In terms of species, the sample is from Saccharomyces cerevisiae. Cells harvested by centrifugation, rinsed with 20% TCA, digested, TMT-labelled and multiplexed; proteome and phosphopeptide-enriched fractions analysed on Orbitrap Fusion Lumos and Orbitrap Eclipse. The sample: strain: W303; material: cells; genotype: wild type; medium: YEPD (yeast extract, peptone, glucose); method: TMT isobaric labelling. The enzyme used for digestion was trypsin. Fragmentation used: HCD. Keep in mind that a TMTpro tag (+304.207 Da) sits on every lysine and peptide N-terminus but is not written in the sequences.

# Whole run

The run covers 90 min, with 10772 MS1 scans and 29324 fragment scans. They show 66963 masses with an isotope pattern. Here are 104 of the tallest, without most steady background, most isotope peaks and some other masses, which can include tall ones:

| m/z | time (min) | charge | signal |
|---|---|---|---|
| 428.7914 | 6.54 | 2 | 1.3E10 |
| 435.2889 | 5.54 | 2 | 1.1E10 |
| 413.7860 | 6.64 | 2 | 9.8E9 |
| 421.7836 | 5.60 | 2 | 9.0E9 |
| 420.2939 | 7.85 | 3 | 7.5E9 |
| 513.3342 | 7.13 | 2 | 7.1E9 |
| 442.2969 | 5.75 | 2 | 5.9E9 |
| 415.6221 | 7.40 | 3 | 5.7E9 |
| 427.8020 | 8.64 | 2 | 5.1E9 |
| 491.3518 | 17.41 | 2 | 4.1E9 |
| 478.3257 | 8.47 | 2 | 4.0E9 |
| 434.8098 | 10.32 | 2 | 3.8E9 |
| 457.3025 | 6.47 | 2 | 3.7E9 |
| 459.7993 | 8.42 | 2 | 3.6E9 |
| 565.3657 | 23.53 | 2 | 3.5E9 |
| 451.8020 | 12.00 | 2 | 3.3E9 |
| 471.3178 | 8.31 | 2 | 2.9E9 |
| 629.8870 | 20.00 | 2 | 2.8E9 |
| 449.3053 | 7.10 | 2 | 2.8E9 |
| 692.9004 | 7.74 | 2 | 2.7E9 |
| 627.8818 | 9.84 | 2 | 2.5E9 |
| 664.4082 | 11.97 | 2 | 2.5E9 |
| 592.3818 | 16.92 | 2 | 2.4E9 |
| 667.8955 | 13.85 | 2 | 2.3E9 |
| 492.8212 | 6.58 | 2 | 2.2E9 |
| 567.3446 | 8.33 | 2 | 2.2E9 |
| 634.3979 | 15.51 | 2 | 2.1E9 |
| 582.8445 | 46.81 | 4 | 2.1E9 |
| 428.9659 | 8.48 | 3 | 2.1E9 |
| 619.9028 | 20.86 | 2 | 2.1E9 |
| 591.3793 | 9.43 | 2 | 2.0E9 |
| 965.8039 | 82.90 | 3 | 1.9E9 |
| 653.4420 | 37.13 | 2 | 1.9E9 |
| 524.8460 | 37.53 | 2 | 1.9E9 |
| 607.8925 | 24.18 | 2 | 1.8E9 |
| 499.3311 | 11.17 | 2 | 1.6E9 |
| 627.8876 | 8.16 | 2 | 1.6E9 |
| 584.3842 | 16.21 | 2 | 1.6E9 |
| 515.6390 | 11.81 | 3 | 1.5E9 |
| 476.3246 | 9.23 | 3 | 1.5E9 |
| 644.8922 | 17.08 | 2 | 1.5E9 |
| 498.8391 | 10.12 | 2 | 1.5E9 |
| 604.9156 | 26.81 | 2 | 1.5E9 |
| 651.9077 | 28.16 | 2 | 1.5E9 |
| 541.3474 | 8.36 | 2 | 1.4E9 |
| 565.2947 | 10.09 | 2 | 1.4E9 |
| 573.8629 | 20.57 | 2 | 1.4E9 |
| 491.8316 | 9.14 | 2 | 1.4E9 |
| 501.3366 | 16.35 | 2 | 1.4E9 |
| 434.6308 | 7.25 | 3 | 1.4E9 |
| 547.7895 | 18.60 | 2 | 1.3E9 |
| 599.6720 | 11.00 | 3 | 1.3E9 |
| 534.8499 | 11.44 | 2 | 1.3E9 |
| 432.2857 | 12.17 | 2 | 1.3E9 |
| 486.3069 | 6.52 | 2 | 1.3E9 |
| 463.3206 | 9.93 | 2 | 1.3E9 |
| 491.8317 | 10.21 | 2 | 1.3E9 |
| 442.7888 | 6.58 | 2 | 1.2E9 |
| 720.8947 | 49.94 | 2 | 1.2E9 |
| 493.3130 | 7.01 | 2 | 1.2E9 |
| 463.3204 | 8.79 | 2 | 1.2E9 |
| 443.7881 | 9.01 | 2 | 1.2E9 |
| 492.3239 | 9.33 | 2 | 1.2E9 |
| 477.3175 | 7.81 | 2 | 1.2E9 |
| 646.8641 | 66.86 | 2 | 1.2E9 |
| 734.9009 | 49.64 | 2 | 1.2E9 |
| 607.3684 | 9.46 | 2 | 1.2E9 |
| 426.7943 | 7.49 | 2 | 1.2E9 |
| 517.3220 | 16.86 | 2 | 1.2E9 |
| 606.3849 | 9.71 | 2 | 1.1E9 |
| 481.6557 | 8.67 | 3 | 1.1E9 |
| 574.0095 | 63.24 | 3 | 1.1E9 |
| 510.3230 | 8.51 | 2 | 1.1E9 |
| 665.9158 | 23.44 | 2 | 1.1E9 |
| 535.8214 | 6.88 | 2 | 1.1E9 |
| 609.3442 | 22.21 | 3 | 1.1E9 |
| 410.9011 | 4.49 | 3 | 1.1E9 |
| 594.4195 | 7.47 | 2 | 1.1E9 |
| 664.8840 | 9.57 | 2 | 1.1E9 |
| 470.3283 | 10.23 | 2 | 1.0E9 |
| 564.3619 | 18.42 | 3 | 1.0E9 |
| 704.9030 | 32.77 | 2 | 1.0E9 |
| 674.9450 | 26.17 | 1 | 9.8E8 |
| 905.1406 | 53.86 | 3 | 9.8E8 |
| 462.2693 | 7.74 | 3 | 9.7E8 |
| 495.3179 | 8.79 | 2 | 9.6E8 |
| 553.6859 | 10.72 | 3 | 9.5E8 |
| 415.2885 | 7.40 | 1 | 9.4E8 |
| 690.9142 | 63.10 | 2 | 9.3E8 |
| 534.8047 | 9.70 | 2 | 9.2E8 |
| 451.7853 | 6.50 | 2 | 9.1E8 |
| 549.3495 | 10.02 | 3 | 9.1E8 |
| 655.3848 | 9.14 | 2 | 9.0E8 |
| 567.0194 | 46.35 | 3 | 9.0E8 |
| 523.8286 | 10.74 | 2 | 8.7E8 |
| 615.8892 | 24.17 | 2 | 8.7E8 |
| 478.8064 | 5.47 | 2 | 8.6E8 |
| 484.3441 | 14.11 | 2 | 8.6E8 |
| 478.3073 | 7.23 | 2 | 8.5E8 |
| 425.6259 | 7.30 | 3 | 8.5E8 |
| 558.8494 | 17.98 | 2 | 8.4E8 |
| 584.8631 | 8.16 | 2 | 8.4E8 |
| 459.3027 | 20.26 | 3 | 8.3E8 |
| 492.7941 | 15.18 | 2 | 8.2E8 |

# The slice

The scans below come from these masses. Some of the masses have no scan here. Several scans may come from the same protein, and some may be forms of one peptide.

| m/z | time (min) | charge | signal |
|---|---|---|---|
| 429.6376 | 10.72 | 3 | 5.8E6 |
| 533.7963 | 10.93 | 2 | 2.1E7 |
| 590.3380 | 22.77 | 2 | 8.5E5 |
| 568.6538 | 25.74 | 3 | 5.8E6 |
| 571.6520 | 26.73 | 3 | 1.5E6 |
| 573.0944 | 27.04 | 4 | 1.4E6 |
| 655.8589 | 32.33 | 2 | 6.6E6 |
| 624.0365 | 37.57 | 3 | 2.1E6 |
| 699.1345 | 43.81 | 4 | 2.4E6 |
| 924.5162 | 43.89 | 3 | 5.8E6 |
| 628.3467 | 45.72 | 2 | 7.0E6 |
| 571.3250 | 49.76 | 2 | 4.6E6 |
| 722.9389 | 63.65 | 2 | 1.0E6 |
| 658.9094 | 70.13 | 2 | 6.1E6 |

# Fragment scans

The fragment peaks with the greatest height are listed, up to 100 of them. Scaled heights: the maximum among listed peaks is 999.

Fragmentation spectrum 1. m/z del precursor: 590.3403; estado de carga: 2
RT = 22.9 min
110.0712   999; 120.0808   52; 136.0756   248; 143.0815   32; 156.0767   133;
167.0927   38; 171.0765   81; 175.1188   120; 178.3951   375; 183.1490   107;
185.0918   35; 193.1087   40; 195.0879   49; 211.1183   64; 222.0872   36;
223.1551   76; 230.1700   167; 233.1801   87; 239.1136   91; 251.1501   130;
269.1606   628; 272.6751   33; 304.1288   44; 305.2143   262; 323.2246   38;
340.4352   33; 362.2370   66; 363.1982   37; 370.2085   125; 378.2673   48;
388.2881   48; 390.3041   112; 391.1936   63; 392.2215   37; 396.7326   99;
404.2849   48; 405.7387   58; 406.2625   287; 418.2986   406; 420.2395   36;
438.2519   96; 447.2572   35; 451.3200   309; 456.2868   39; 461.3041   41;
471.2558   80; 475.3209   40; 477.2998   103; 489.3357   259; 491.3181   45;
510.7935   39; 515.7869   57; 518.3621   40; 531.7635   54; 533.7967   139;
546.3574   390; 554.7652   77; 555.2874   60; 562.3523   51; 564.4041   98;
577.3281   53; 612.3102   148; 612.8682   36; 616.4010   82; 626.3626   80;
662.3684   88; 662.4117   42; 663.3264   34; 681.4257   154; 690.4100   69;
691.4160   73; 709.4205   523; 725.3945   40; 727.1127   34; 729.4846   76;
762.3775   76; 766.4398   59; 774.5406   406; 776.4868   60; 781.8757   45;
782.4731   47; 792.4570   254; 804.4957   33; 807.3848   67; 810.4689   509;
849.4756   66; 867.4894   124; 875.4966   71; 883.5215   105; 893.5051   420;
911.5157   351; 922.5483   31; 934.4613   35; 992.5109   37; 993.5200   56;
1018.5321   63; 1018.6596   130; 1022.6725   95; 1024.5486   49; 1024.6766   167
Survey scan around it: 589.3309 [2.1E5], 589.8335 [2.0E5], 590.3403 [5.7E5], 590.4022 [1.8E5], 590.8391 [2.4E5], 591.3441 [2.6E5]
ID: IAGYTTHL [99%]
Explained peaks: imm(H) at 110.07, y2 at 269.16, b4 at 709.42, b5 at 810.47, b6-H2O at 893.51, b1 at 418.30, b3 at 546.36, b6 at 911.52, cleaved tag at 305.21, b2 at 489.34, b5-H2O at 792.46, imm(Y) at 136.08, a4 at 681.43, y2-H2O at 251.15, y3 at 370.21, a1 at 390.30, a6 at 883.52, internal-TH at 239.11, y4 at 471.26, y7 at 762.38, b4-H2O at 691.42, internal-TH-CO at 211.12, b7-H2O++ at 515.79, a5 at 782.47, a3 at 518.36

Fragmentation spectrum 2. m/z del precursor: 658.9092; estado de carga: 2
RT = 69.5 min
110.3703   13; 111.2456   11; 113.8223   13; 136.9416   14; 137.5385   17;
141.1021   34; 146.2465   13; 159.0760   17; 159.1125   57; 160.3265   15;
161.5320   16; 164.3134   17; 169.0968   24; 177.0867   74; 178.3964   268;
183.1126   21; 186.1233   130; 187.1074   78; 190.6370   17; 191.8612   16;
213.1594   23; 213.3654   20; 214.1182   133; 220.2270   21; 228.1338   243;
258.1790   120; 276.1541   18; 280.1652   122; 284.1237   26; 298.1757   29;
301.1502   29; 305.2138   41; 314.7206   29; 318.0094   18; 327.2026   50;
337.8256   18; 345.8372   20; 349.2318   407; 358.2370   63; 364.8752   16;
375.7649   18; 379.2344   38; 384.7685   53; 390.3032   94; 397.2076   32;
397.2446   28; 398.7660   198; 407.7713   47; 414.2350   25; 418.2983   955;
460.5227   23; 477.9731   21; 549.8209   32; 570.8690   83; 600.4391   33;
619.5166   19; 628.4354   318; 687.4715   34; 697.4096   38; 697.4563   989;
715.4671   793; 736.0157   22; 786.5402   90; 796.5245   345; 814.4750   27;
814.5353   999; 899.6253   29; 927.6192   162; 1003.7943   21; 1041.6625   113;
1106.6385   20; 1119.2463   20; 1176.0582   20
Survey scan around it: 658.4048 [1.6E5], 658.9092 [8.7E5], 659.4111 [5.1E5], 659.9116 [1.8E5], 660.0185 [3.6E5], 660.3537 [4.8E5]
ID: LPLSVINVSA [99%]
Explained peaks: b5 at 814.54, b4-H2O at 697.46, b1 at 418.30, b4 at 715.47, b5-H2O at 796.52, b3 at 628.44, internal-IN at 228.13, b6 at 927.62, internal-NV at 214.12, internal-NV-CO at 186.12, internal-PLS-H2O at 280.17, b7 at 1041.66, a1 at 390.30, a5 at 786.54, internal-SV at 187.11, y2 at 177.09, internal-SV-CO at 159.11, internal-VIN at 327.20, cleaved tag at 305.21, a4 at 687.47, a3 at 600.44, internal-PLS at 298.18, a6 at 899.63, internal-NVS at 301.15, internal-PLSV at 397.24, internal-SVIN at 414.24, internal-SV-H2O at 169.10, internal-VI at 213.16, y3 at 276.15, y2-H2O at 159.08

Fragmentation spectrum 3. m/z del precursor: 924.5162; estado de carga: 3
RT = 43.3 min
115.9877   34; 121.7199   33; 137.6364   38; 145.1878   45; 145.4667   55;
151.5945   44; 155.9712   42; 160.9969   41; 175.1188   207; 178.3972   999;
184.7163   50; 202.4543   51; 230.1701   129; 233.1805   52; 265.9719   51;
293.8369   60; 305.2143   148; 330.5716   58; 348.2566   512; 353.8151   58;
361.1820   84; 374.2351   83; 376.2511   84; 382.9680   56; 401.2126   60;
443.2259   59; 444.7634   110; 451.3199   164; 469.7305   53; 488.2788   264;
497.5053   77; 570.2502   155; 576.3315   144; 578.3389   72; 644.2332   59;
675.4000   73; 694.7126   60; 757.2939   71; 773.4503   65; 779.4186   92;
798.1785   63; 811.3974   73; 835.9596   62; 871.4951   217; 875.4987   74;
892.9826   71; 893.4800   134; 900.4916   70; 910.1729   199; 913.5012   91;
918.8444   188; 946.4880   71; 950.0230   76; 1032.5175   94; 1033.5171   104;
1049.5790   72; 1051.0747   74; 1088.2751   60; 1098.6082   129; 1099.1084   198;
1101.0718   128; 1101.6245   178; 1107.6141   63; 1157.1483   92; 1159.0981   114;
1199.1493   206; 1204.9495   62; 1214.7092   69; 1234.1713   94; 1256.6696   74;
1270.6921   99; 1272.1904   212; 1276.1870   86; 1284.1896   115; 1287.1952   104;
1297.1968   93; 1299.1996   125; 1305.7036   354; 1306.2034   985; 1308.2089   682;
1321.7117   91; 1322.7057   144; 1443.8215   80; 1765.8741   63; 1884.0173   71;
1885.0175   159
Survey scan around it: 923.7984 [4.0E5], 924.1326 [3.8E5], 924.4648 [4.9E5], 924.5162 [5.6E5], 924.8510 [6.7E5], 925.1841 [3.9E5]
ID: AAEVGRPQSQQTINLTTLVVGER [99%]
Explained peaks: a1 at 348.26, b6-NH3 at 871.50, y1 at 175.12, y20++ isotope at 1099.11, precursor-NH3+++ at 918.84, y10 at 1101.62, y17 isotope at 1885.02, cleaved tag at 305.21, b3 at 576.33, b14++ isotope at 893.48, y20++ at 1098.61, b6++ at 444.76, b12++ at 779.42, y3 at 361.18, b1 at 376.25, y13 at 1443.82, b4 at 675.40, b14++ at 892.98, y17 at 1884.02, y11 at 1214.71, y7 at 773.45, b13++ at 835.96, y4-NH3 at 443.23

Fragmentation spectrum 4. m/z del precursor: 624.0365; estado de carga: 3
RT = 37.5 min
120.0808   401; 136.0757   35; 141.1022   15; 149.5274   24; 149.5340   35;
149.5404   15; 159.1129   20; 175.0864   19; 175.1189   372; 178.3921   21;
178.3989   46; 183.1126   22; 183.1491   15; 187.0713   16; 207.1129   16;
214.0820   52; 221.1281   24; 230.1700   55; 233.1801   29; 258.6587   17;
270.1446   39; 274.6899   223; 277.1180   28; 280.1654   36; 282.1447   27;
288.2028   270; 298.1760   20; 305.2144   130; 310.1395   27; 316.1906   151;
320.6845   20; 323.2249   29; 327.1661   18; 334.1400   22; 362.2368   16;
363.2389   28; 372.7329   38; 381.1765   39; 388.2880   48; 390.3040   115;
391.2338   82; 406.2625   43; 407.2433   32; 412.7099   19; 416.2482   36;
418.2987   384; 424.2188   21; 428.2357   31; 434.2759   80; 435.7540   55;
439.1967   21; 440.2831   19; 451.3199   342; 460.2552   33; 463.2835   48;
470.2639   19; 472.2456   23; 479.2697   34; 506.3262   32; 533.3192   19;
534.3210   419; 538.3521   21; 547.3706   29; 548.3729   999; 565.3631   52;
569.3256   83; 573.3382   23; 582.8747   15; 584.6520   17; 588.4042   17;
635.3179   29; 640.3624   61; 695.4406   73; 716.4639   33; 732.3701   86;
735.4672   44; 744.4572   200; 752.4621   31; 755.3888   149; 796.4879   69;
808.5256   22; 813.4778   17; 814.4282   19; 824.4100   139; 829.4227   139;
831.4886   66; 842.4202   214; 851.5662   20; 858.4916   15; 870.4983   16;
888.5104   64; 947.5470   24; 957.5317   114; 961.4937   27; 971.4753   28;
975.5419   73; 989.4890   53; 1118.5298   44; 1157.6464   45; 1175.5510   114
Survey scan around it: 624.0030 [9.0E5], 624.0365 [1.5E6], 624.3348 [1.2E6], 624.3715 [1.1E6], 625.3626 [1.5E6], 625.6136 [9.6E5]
ID: GTAPLSGSVTFPK [99%]
Explained peaks: y2 at 548.37, b3 at 534.32, imm(F) at 120.08, y1 at 451.32, y2++ at 274.69, b5 at 744.46, cleaved tag at 305.21, b8-H2O at 957.53, b8 at 975.54, y3 at 695.44, y4 at 796.49, b6 at 831.49, b7 at 888.51, b2 at 463.28, b10-H2O at 1157.65, internal-TAP at 270.14, internal-PLS-H2O at 280.17, a5 at 716.46, a3 at 506.33, a8 at 947.55, internal-PLS at 298.18, b6-H2O at 813.48, b1 at 362.24, b7-H2O at 870.50

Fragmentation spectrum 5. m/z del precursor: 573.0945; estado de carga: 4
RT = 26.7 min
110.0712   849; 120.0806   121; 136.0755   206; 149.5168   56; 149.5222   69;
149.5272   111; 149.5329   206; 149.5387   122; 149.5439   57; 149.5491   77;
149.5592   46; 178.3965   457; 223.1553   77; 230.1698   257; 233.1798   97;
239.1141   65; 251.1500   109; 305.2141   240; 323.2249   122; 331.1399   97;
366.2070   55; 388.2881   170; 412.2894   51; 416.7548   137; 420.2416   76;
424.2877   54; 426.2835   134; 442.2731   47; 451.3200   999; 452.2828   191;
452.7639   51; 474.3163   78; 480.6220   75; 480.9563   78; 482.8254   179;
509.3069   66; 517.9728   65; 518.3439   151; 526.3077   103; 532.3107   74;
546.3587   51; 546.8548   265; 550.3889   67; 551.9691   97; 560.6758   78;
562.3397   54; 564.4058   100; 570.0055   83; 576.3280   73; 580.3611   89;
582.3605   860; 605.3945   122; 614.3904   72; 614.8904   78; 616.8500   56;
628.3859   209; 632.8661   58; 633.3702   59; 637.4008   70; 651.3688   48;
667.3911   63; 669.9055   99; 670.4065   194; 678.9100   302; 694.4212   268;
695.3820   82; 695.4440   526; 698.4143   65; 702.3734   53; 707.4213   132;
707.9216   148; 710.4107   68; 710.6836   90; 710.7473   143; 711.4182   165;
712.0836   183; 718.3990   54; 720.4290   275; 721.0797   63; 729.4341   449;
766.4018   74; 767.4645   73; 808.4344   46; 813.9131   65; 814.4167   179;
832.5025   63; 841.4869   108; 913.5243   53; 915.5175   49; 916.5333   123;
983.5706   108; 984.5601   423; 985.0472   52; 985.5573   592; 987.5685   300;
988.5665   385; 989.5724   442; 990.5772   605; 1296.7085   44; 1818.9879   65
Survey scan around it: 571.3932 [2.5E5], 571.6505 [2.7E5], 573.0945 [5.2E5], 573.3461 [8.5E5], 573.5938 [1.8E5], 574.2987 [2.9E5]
ID: NKIAGYTTHLMK [99%]
Explained peaks: y1 at 451.32, y2 at 582.36, imm(H) at 110.07, y3 at 695.44, b8++ at 729.43, b7++ at 678.91, b8-H2O++ at 720.43, b5++ at 546.85, cleaved tag at 305.21, b6++ at 628.39, imm(Y) at 136.08, b3++ at 482.83, b4++ at 518.34, y4++ at 416.75, b2++ at 426.28, b7-H2O++ at 669.91, b10+++ at 570.01, b3-NH3++ at 474.32, b9+++ at 532.31, y4 at 832.50

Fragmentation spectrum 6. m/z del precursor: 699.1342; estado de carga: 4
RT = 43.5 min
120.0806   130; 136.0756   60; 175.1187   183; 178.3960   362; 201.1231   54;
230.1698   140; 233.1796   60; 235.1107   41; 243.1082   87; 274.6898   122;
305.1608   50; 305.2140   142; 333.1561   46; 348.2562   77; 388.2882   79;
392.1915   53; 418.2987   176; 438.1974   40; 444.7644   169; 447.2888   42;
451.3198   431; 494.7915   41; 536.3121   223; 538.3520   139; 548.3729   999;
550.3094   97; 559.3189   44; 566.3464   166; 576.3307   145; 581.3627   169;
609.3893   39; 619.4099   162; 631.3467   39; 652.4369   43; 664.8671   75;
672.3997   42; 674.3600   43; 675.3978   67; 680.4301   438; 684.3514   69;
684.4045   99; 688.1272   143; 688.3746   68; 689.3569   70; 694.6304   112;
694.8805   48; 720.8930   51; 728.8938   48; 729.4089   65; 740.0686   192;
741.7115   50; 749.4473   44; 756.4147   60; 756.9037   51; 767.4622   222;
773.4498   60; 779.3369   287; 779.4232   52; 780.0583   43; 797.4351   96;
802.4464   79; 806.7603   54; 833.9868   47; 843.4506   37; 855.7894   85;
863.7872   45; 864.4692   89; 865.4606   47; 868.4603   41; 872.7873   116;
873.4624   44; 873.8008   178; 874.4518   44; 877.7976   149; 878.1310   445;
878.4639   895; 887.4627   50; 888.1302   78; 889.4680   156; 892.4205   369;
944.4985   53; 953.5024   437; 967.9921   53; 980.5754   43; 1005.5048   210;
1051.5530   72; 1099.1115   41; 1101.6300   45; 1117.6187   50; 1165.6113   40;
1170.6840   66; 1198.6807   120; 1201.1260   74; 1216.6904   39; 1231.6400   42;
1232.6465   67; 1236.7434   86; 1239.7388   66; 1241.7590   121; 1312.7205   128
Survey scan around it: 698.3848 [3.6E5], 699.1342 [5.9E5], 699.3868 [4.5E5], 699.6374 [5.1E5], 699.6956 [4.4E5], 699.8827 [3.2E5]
ID: no confident match

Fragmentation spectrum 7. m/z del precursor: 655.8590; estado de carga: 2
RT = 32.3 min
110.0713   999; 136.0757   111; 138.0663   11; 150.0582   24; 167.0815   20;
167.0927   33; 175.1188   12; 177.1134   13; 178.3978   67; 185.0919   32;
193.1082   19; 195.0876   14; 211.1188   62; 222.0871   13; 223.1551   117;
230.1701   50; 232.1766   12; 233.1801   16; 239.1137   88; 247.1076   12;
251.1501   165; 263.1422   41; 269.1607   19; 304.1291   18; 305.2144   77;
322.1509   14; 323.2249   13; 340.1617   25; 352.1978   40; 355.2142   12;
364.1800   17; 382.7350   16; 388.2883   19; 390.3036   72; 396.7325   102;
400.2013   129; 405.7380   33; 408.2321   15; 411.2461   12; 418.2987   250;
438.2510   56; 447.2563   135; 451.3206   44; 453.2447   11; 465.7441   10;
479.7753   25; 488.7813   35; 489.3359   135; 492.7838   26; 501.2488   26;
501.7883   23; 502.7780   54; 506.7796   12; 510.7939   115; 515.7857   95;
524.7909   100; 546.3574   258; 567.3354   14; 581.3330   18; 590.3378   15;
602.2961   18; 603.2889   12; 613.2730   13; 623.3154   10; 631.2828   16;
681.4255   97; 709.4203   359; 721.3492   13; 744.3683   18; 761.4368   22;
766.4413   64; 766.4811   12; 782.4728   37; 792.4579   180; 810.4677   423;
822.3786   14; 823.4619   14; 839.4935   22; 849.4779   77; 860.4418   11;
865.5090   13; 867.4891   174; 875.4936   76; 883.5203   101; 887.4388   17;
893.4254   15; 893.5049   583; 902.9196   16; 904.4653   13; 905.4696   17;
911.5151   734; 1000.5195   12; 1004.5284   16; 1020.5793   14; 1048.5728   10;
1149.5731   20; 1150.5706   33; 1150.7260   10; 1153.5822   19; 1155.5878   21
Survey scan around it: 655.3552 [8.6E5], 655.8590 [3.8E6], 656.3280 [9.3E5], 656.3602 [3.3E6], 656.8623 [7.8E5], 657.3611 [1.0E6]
Compared with scan 1, this peptide measures about 131.04 Da heavier. Shared peaks include that scan's b1, b2, b3, b4, b5 and b6. Shifted by that mass: that scan's y2 to 400.20 (y3 here), y3 to 501.25 (y4 here), y4 to 602.30 (y5 here), y7 to 893.43 (y8 here).
ID: IAGYTTHLM [99%]
Explained peaks: imm(H) at 110.07, b6 at 911.52, b6-H2O at 893.50, b5 at 810.47, b4 at 709.42, b3 at 546.36, b1 at 418.30, b5-H2O at 792.46, internal-HL at 251.15, b2 at 489.34, y3 at 400.20, internal-HL-CO at 223.16, imm(Y) at 136.08, a6 at 883.52, b7++ at 524.79, a4 at 681.43, b7-H2O++ at 515.79, internal-TH at 239.11, cleaved tag at 305.21, a1 at 390.30, internal-TH-CO at 211.12, y2 at 263.14, internal-THL at 352.20, a5 at 782.47, y4 at 501.25, internal-TTH at 340.16, y1 at 150.06, y5 at 602.30, b8++ at 581.33, y8 at 893.43, a7 at 1020.58, y7 at 822.38, internal-TTH-H2O at 322.15, internal-TTHL at 453.24, b7 at 1048.57

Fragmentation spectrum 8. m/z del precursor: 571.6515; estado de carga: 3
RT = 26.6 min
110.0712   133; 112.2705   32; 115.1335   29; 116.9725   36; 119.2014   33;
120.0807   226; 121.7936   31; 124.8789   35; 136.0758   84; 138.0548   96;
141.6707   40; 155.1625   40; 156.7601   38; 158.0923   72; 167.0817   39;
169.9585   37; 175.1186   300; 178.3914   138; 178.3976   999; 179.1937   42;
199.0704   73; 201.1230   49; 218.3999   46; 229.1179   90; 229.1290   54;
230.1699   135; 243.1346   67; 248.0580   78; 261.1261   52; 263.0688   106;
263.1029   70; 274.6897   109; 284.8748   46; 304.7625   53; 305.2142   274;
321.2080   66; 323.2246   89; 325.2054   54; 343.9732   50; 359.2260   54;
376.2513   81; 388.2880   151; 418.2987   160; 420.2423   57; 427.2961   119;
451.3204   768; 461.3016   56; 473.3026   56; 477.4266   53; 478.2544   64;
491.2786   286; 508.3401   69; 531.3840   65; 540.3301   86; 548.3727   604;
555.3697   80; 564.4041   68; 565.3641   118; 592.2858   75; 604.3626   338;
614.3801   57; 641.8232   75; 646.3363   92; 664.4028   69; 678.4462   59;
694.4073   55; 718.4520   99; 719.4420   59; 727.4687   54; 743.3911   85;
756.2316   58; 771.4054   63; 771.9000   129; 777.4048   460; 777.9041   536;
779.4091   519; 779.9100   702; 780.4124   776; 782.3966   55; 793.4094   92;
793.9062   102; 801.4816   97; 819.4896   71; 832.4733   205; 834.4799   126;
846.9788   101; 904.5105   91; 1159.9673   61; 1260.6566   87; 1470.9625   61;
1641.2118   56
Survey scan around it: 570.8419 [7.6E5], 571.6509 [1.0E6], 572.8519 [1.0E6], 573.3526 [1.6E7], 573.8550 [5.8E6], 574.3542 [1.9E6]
ID: ADILDAM(ox)DPK [98%]
Explained peaks: y1 at 451.32, y2 at 548.37, b3 at 604.36, b2 at 491.28, cleaved tag at 305.21, b5 at 832.47, y2++ at 274.69, y4-NH3 at 793.41, b1 at 376.25

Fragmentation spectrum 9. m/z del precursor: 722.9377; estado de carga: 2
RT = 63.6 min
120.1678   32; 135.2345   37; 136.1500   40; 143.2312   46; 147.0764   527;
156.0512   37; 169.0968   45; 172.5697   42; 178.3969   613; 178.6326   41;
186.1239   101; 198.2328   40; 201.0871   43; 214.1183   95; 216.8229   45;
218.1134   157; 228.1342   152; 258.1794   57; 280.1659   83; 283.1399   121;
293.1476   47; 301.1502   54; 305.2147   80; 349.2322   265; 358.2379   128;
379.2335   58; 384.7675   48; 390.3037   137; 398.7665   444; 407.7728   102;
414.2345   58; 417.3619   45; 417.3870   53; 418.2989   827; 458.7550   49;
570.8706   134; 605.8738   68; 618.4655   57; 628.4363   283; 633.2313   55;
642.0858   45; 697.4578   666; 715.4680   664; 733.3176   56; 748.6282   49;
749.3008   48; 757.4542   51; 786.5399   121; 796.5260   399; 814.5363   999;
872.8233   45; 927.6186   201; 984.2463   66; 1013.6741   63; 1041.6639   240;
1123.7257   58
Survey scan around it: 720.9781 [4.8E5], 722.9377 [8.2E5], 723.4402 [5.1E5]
Compared with scan 2, this peptide measures about 128.06 Da heavier. Shared peaks include scan 2's b1, b3, b4, b5, b6 and b7.
ID: LPLSVINVSAQ [99%]
Explained peaks: b5 at 814.54, b1 at 418.30, b4-H2O at 697.46, b4 at 715.47, y1 at 147.08, b5-H2O at 796.53, b3 at 628.44, b7 at 1041.66, b6 at 927.62, y2 at 218.11, internal-IN at 228.13, a1 at 390.30, internal-NVS-H2O at 283.14, a5 at 786.54, internal-NV-CO at 186.12, internal-NV at 214.12, cleaved tag at 305.21, a7 at 1013.67, internal-SVIN at 414.23, internal-NVS at 301.15, y2-NH3 at 201.09

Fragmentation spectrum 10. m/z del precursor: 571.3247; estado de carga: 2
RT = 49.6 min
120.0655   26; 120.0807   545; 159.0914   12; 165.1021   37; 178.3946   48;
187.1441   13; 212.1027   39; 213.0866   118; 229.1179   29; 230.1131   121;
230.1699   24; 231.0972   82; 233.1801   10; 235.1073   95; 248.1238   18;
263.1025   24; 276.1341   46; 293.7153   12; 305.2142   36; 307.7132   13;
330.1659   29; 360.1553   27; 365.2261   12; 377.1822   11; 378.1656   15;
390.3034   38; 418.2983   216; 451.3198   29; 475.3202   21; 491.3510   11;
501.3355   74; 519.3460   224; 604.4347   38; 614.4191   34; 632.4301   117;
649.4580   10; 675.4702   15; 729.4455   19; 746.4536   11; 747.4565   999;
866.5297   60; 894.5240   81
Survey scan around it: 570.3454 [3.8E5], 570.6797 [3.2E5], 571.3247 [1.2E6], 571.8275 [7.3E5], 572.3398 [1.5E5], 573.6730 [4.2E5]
ID: LTLDFQT [99%]
Explained peaks: b4 at 747.46, imm(F) at 120.08, b2 at 519.35, b1 at 418.30, y2-H2O at 230.11, b3 at 632.43, internal-DF-CO at 235.11, y2-NH3 at 231.10, b5 at 894.52, b2-H2O at 501.34, a5 at 866.53, internal-FQ at 276.13, a1 at 390.30, a3 at 604.43, cleaved tag at 305.21, b3-H2O at 614.42, internal-LD at 229.12, internal-TLD at 330.17, y1 at 120.07, internal-DF at 263.10, b4-H2O at 729.45, y2 at 248.12, y3-NH3 at 378.17, y3-H2O at 377.18, a2 at 491.35

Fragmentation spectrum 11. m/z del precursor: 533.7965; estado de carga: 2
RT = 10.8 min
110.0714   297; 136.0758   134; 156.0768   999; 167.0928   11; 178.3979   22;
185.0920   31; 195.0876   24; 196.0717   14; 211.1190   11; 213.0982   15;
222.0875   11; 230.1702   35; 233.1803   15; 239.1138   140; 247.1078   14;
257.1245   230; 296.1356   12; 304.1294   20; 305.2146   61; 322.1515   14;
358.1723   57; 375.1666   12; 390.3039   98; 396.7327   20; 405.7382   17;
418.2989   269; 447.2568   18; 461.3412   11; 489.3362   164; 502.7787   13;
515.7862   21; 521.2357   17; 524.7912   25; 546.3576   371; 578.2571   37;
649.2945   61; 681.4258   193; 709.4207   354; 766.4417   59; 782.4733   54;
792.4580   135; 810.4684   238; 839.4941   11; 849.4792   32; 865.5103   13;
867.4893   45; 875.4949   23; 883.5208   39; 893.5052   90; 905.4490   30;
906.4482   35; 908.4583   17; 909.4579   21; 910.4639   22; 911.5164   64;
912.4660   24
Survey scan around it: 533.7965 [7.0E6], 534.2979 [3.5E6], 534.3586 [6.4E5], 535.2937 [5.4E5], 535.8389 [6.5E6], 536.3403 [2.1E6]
Against scan 1, this peptide measures about 113.09 Da lighter. Recurring here: scan 1's b1, b2, b3, b4, b5 and b6. Moved by the same mass: that scan's y2 to 156.08 (y1 here), y3 to 257.12 (y2 here), y4 to 358.17 (y3 here), y7 to 649.29 (y6 here).
ID: IAGYTTH [99%]
Explained peaks: y1 at 156.08, b3 at 546.36, b4 at 709.42, imm(H) at 110.07, b1 at 418.30, b5 at 810.47, y2 at 257.12, a4 at 681.43, b2 at 489.34, y2-H2O at 239.11, b5-H2O at 792.46, imm(Y) at 136.08, a1 at 390.30, b6-H2O at 893.51, b6 at 911.52, cleaved tag at 305.21, y6 at 649.29, y3 at 358.17, a5 at 782.47, a6 at 883.52, y5 at 578.26, precursor-H2O++ at 524.79, y4 at 521.24, a2 at 461.34

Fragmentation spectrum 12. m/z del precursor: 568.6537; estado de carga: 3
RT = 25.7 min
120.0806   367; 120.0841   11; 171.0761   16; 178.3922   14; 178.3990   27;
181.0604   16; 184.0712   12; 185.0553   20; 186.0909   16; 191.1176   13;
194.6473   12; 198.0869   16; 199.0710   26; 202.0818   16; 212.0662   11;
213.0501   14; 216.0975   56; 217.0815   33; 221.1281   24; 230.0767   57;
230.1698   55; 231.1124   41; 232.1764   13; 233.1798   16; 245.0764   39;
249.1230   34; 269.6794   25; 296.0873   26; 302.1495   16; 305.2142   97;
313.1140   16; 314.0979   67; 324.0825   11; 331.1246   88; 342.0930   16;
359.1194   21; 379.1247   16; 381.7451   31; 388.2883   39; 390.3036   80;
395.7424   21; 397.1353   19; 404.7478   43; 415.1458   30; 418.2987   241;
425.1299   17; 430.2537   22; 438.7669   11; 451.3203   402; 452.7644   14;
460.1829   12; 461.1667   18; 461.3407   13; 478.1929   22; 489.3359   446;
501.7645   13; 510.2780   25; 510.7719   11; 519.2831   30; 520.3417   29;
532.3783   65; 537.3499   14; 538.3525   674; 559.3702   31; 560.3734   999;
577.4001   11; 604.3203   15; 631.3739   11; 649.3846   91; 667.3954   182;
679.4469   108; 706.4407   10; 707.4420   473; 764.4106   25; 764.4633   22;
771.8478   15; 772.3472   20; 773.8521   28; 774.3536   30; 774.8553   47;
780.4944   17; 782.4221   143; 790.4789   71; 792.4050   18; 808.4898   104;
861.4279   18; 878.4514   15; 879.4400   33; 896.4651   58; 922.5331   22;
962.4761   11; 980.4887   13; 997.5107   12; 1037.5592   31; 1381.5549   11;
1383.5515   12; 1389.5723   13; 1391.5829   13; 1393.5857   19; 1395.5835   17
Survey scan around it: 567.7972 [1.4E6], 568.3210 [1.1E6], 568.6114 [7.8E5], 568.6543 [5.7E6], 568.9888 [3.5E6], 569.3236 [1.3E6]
ID: IAAFTNDESK [99%]
Explained peaks: b3 at 560.37, y2 at 538.35, b4 at 707.44, b2 at 489.34, y1 at 451.32, imm(F) at 120.08, b1 at 418.30, y3 at 667.40, y4 at 782.42, a4 at 679.45, b5 at 808.49, cleaved tag at 305.21, y3-H2O at 649.38, internal-TND at 331.12, a1 at 390.30, b5-H2O at 790.48, a3 at 532.38, y5 at 896.47, internal-ND at 230.08, internal-TN at 216.10, internal-FT-H2O at 231.11, internal-DE at 245.08, internal-FT at 249.12, y5-NH3 at 879.44, internal-ES at 217.08, b7 at 1037.56, y2-H2O at 520.34, internal-ES-H2O at 199.07, y2++ at 269.68, y4-H2O at 764.41, internal-FT-CO at 221.13, internal-FTND at 478.19, b6 at 922.53, internal-NDE at 359.12, a5 at 780.49, internal-ND-CO at 202.08, internal-TN-H2O at 198.09, internal-TND-H2O at 313.11, y5-H2O at 878.45, y6-NH3 at 980.49, a2 at 461.34, y6 at 997.51

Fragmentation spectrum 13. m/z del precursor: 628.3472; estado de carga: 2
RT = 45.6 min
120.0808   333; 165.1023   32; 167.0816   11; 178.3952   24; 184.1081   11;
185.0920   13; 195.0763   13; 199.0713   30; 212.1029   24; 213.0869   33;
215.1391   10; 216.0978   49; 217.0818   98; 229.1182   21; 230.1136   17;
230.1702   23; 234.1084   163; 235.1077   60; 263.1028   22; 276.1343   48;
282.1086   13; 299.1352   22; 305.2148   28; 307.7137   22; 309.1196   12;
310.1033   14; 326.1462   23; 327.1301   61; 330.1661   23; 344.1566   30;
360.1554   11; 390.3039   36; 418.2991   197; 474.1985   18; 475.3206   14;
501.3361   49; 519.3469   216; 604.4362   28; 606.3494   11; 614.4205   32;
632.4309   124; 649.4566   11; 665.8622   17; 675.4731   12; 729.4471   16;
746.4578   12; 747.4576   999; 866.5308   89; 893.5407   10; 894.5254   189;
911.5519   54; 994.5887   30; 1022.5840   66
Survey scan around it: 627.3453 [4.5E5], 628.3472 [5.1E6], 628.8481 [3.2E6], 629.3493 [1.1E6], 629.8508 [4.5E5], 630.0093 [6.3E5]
Compared with scan 10, this peptide measures about 114.05 Da heavier. Recurring here: that scan's b1, b2, b3, b4 and b5. Moved by the same mass: scan 10's y1 to 234.11 (y2 here).
ID: LTLDFQTN [99%]
Explained peaks: b4 at 747.46, imm(F) at 120.08, b2 at 519.35, b1 at 418.30, b5 at 894.53, y2 at 234.11, b3 at 632.43, y2-NH3 at 217.08, a5 at 866.53, b6 at 1022.58, internal-DF-CO at 235.11, y2-H2O at 216.10, b2-H2O at 501.34, internal-FQ at 276.13, a1 at 390.30, b3-H2O at 614.42, a6 at 994.59, y3-H2O at 344.16, cleaved tag at 305.21, a3 at 604.44, internal-QT-H2O at 212.10, internal-TLD at 330.17, internal-DF at 263.10, internal-LD at 229.12, internal-QT at 230.11, b4-H2O at 729.45, internal-TL at 215.14

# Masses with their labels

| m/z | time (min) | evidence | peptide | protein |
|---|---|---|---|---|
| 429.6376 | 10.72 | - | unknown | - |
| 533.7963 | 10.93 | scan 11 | IAGYTTH | RPS17B (or a close relative) |
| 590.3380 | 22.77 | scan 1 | IAGYTTHL | RPS17B (or a close relative) |
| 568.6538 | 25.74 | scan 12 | IAAFTNDESK | MRPL1 |
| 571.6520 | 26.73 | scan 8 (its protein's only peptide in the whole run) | ADILDAM(ox)DPK | COA6 (rests on one peptide) |
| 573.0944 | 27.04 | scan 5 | NKIAGYTTHLMK | RPS17B (or a close relative) |
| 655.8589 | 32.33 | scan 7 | IAGYTTHLM | RPS17B (or a close relative) |
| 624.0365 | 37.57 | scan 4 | GTAPLSGSVTFPK | MRPL1 |
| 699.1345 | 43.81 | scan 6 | unknown | - |
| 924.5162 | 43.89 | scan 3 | AAEVGRPQSQQTINLTTLVVGER | MRPL1 |
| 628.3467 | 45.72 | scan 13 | LTLDFQTN | RPS17B (or a close relative) |
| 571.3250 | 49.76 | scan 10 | LTLDFQT | RPS17B (or a close relative) |
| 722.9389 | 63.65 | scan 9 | LPLSVINVSAQ | RPS17B (or a close relative) |
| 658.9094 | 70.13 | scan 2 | LPLSVINVSA | RPS17B (or a close relative) |

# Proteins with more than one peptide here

- Scans 1, 2, 5, 7, 9, 10, 11 and 13: 8 peptides of Small ribosomal subunit protein eS17B (RPS17B, P14127). These scans cover residues 24-31, 48-59 and 117-127 of its 136 residues. Each could also come from a close relative.
- Scans 3, 4 and 12: 3 peptides of Large ribosomal subunit protein uL1m (MRPL1, Q04599). These scans cover residues 86-121 and 128-137 of its 285 residues.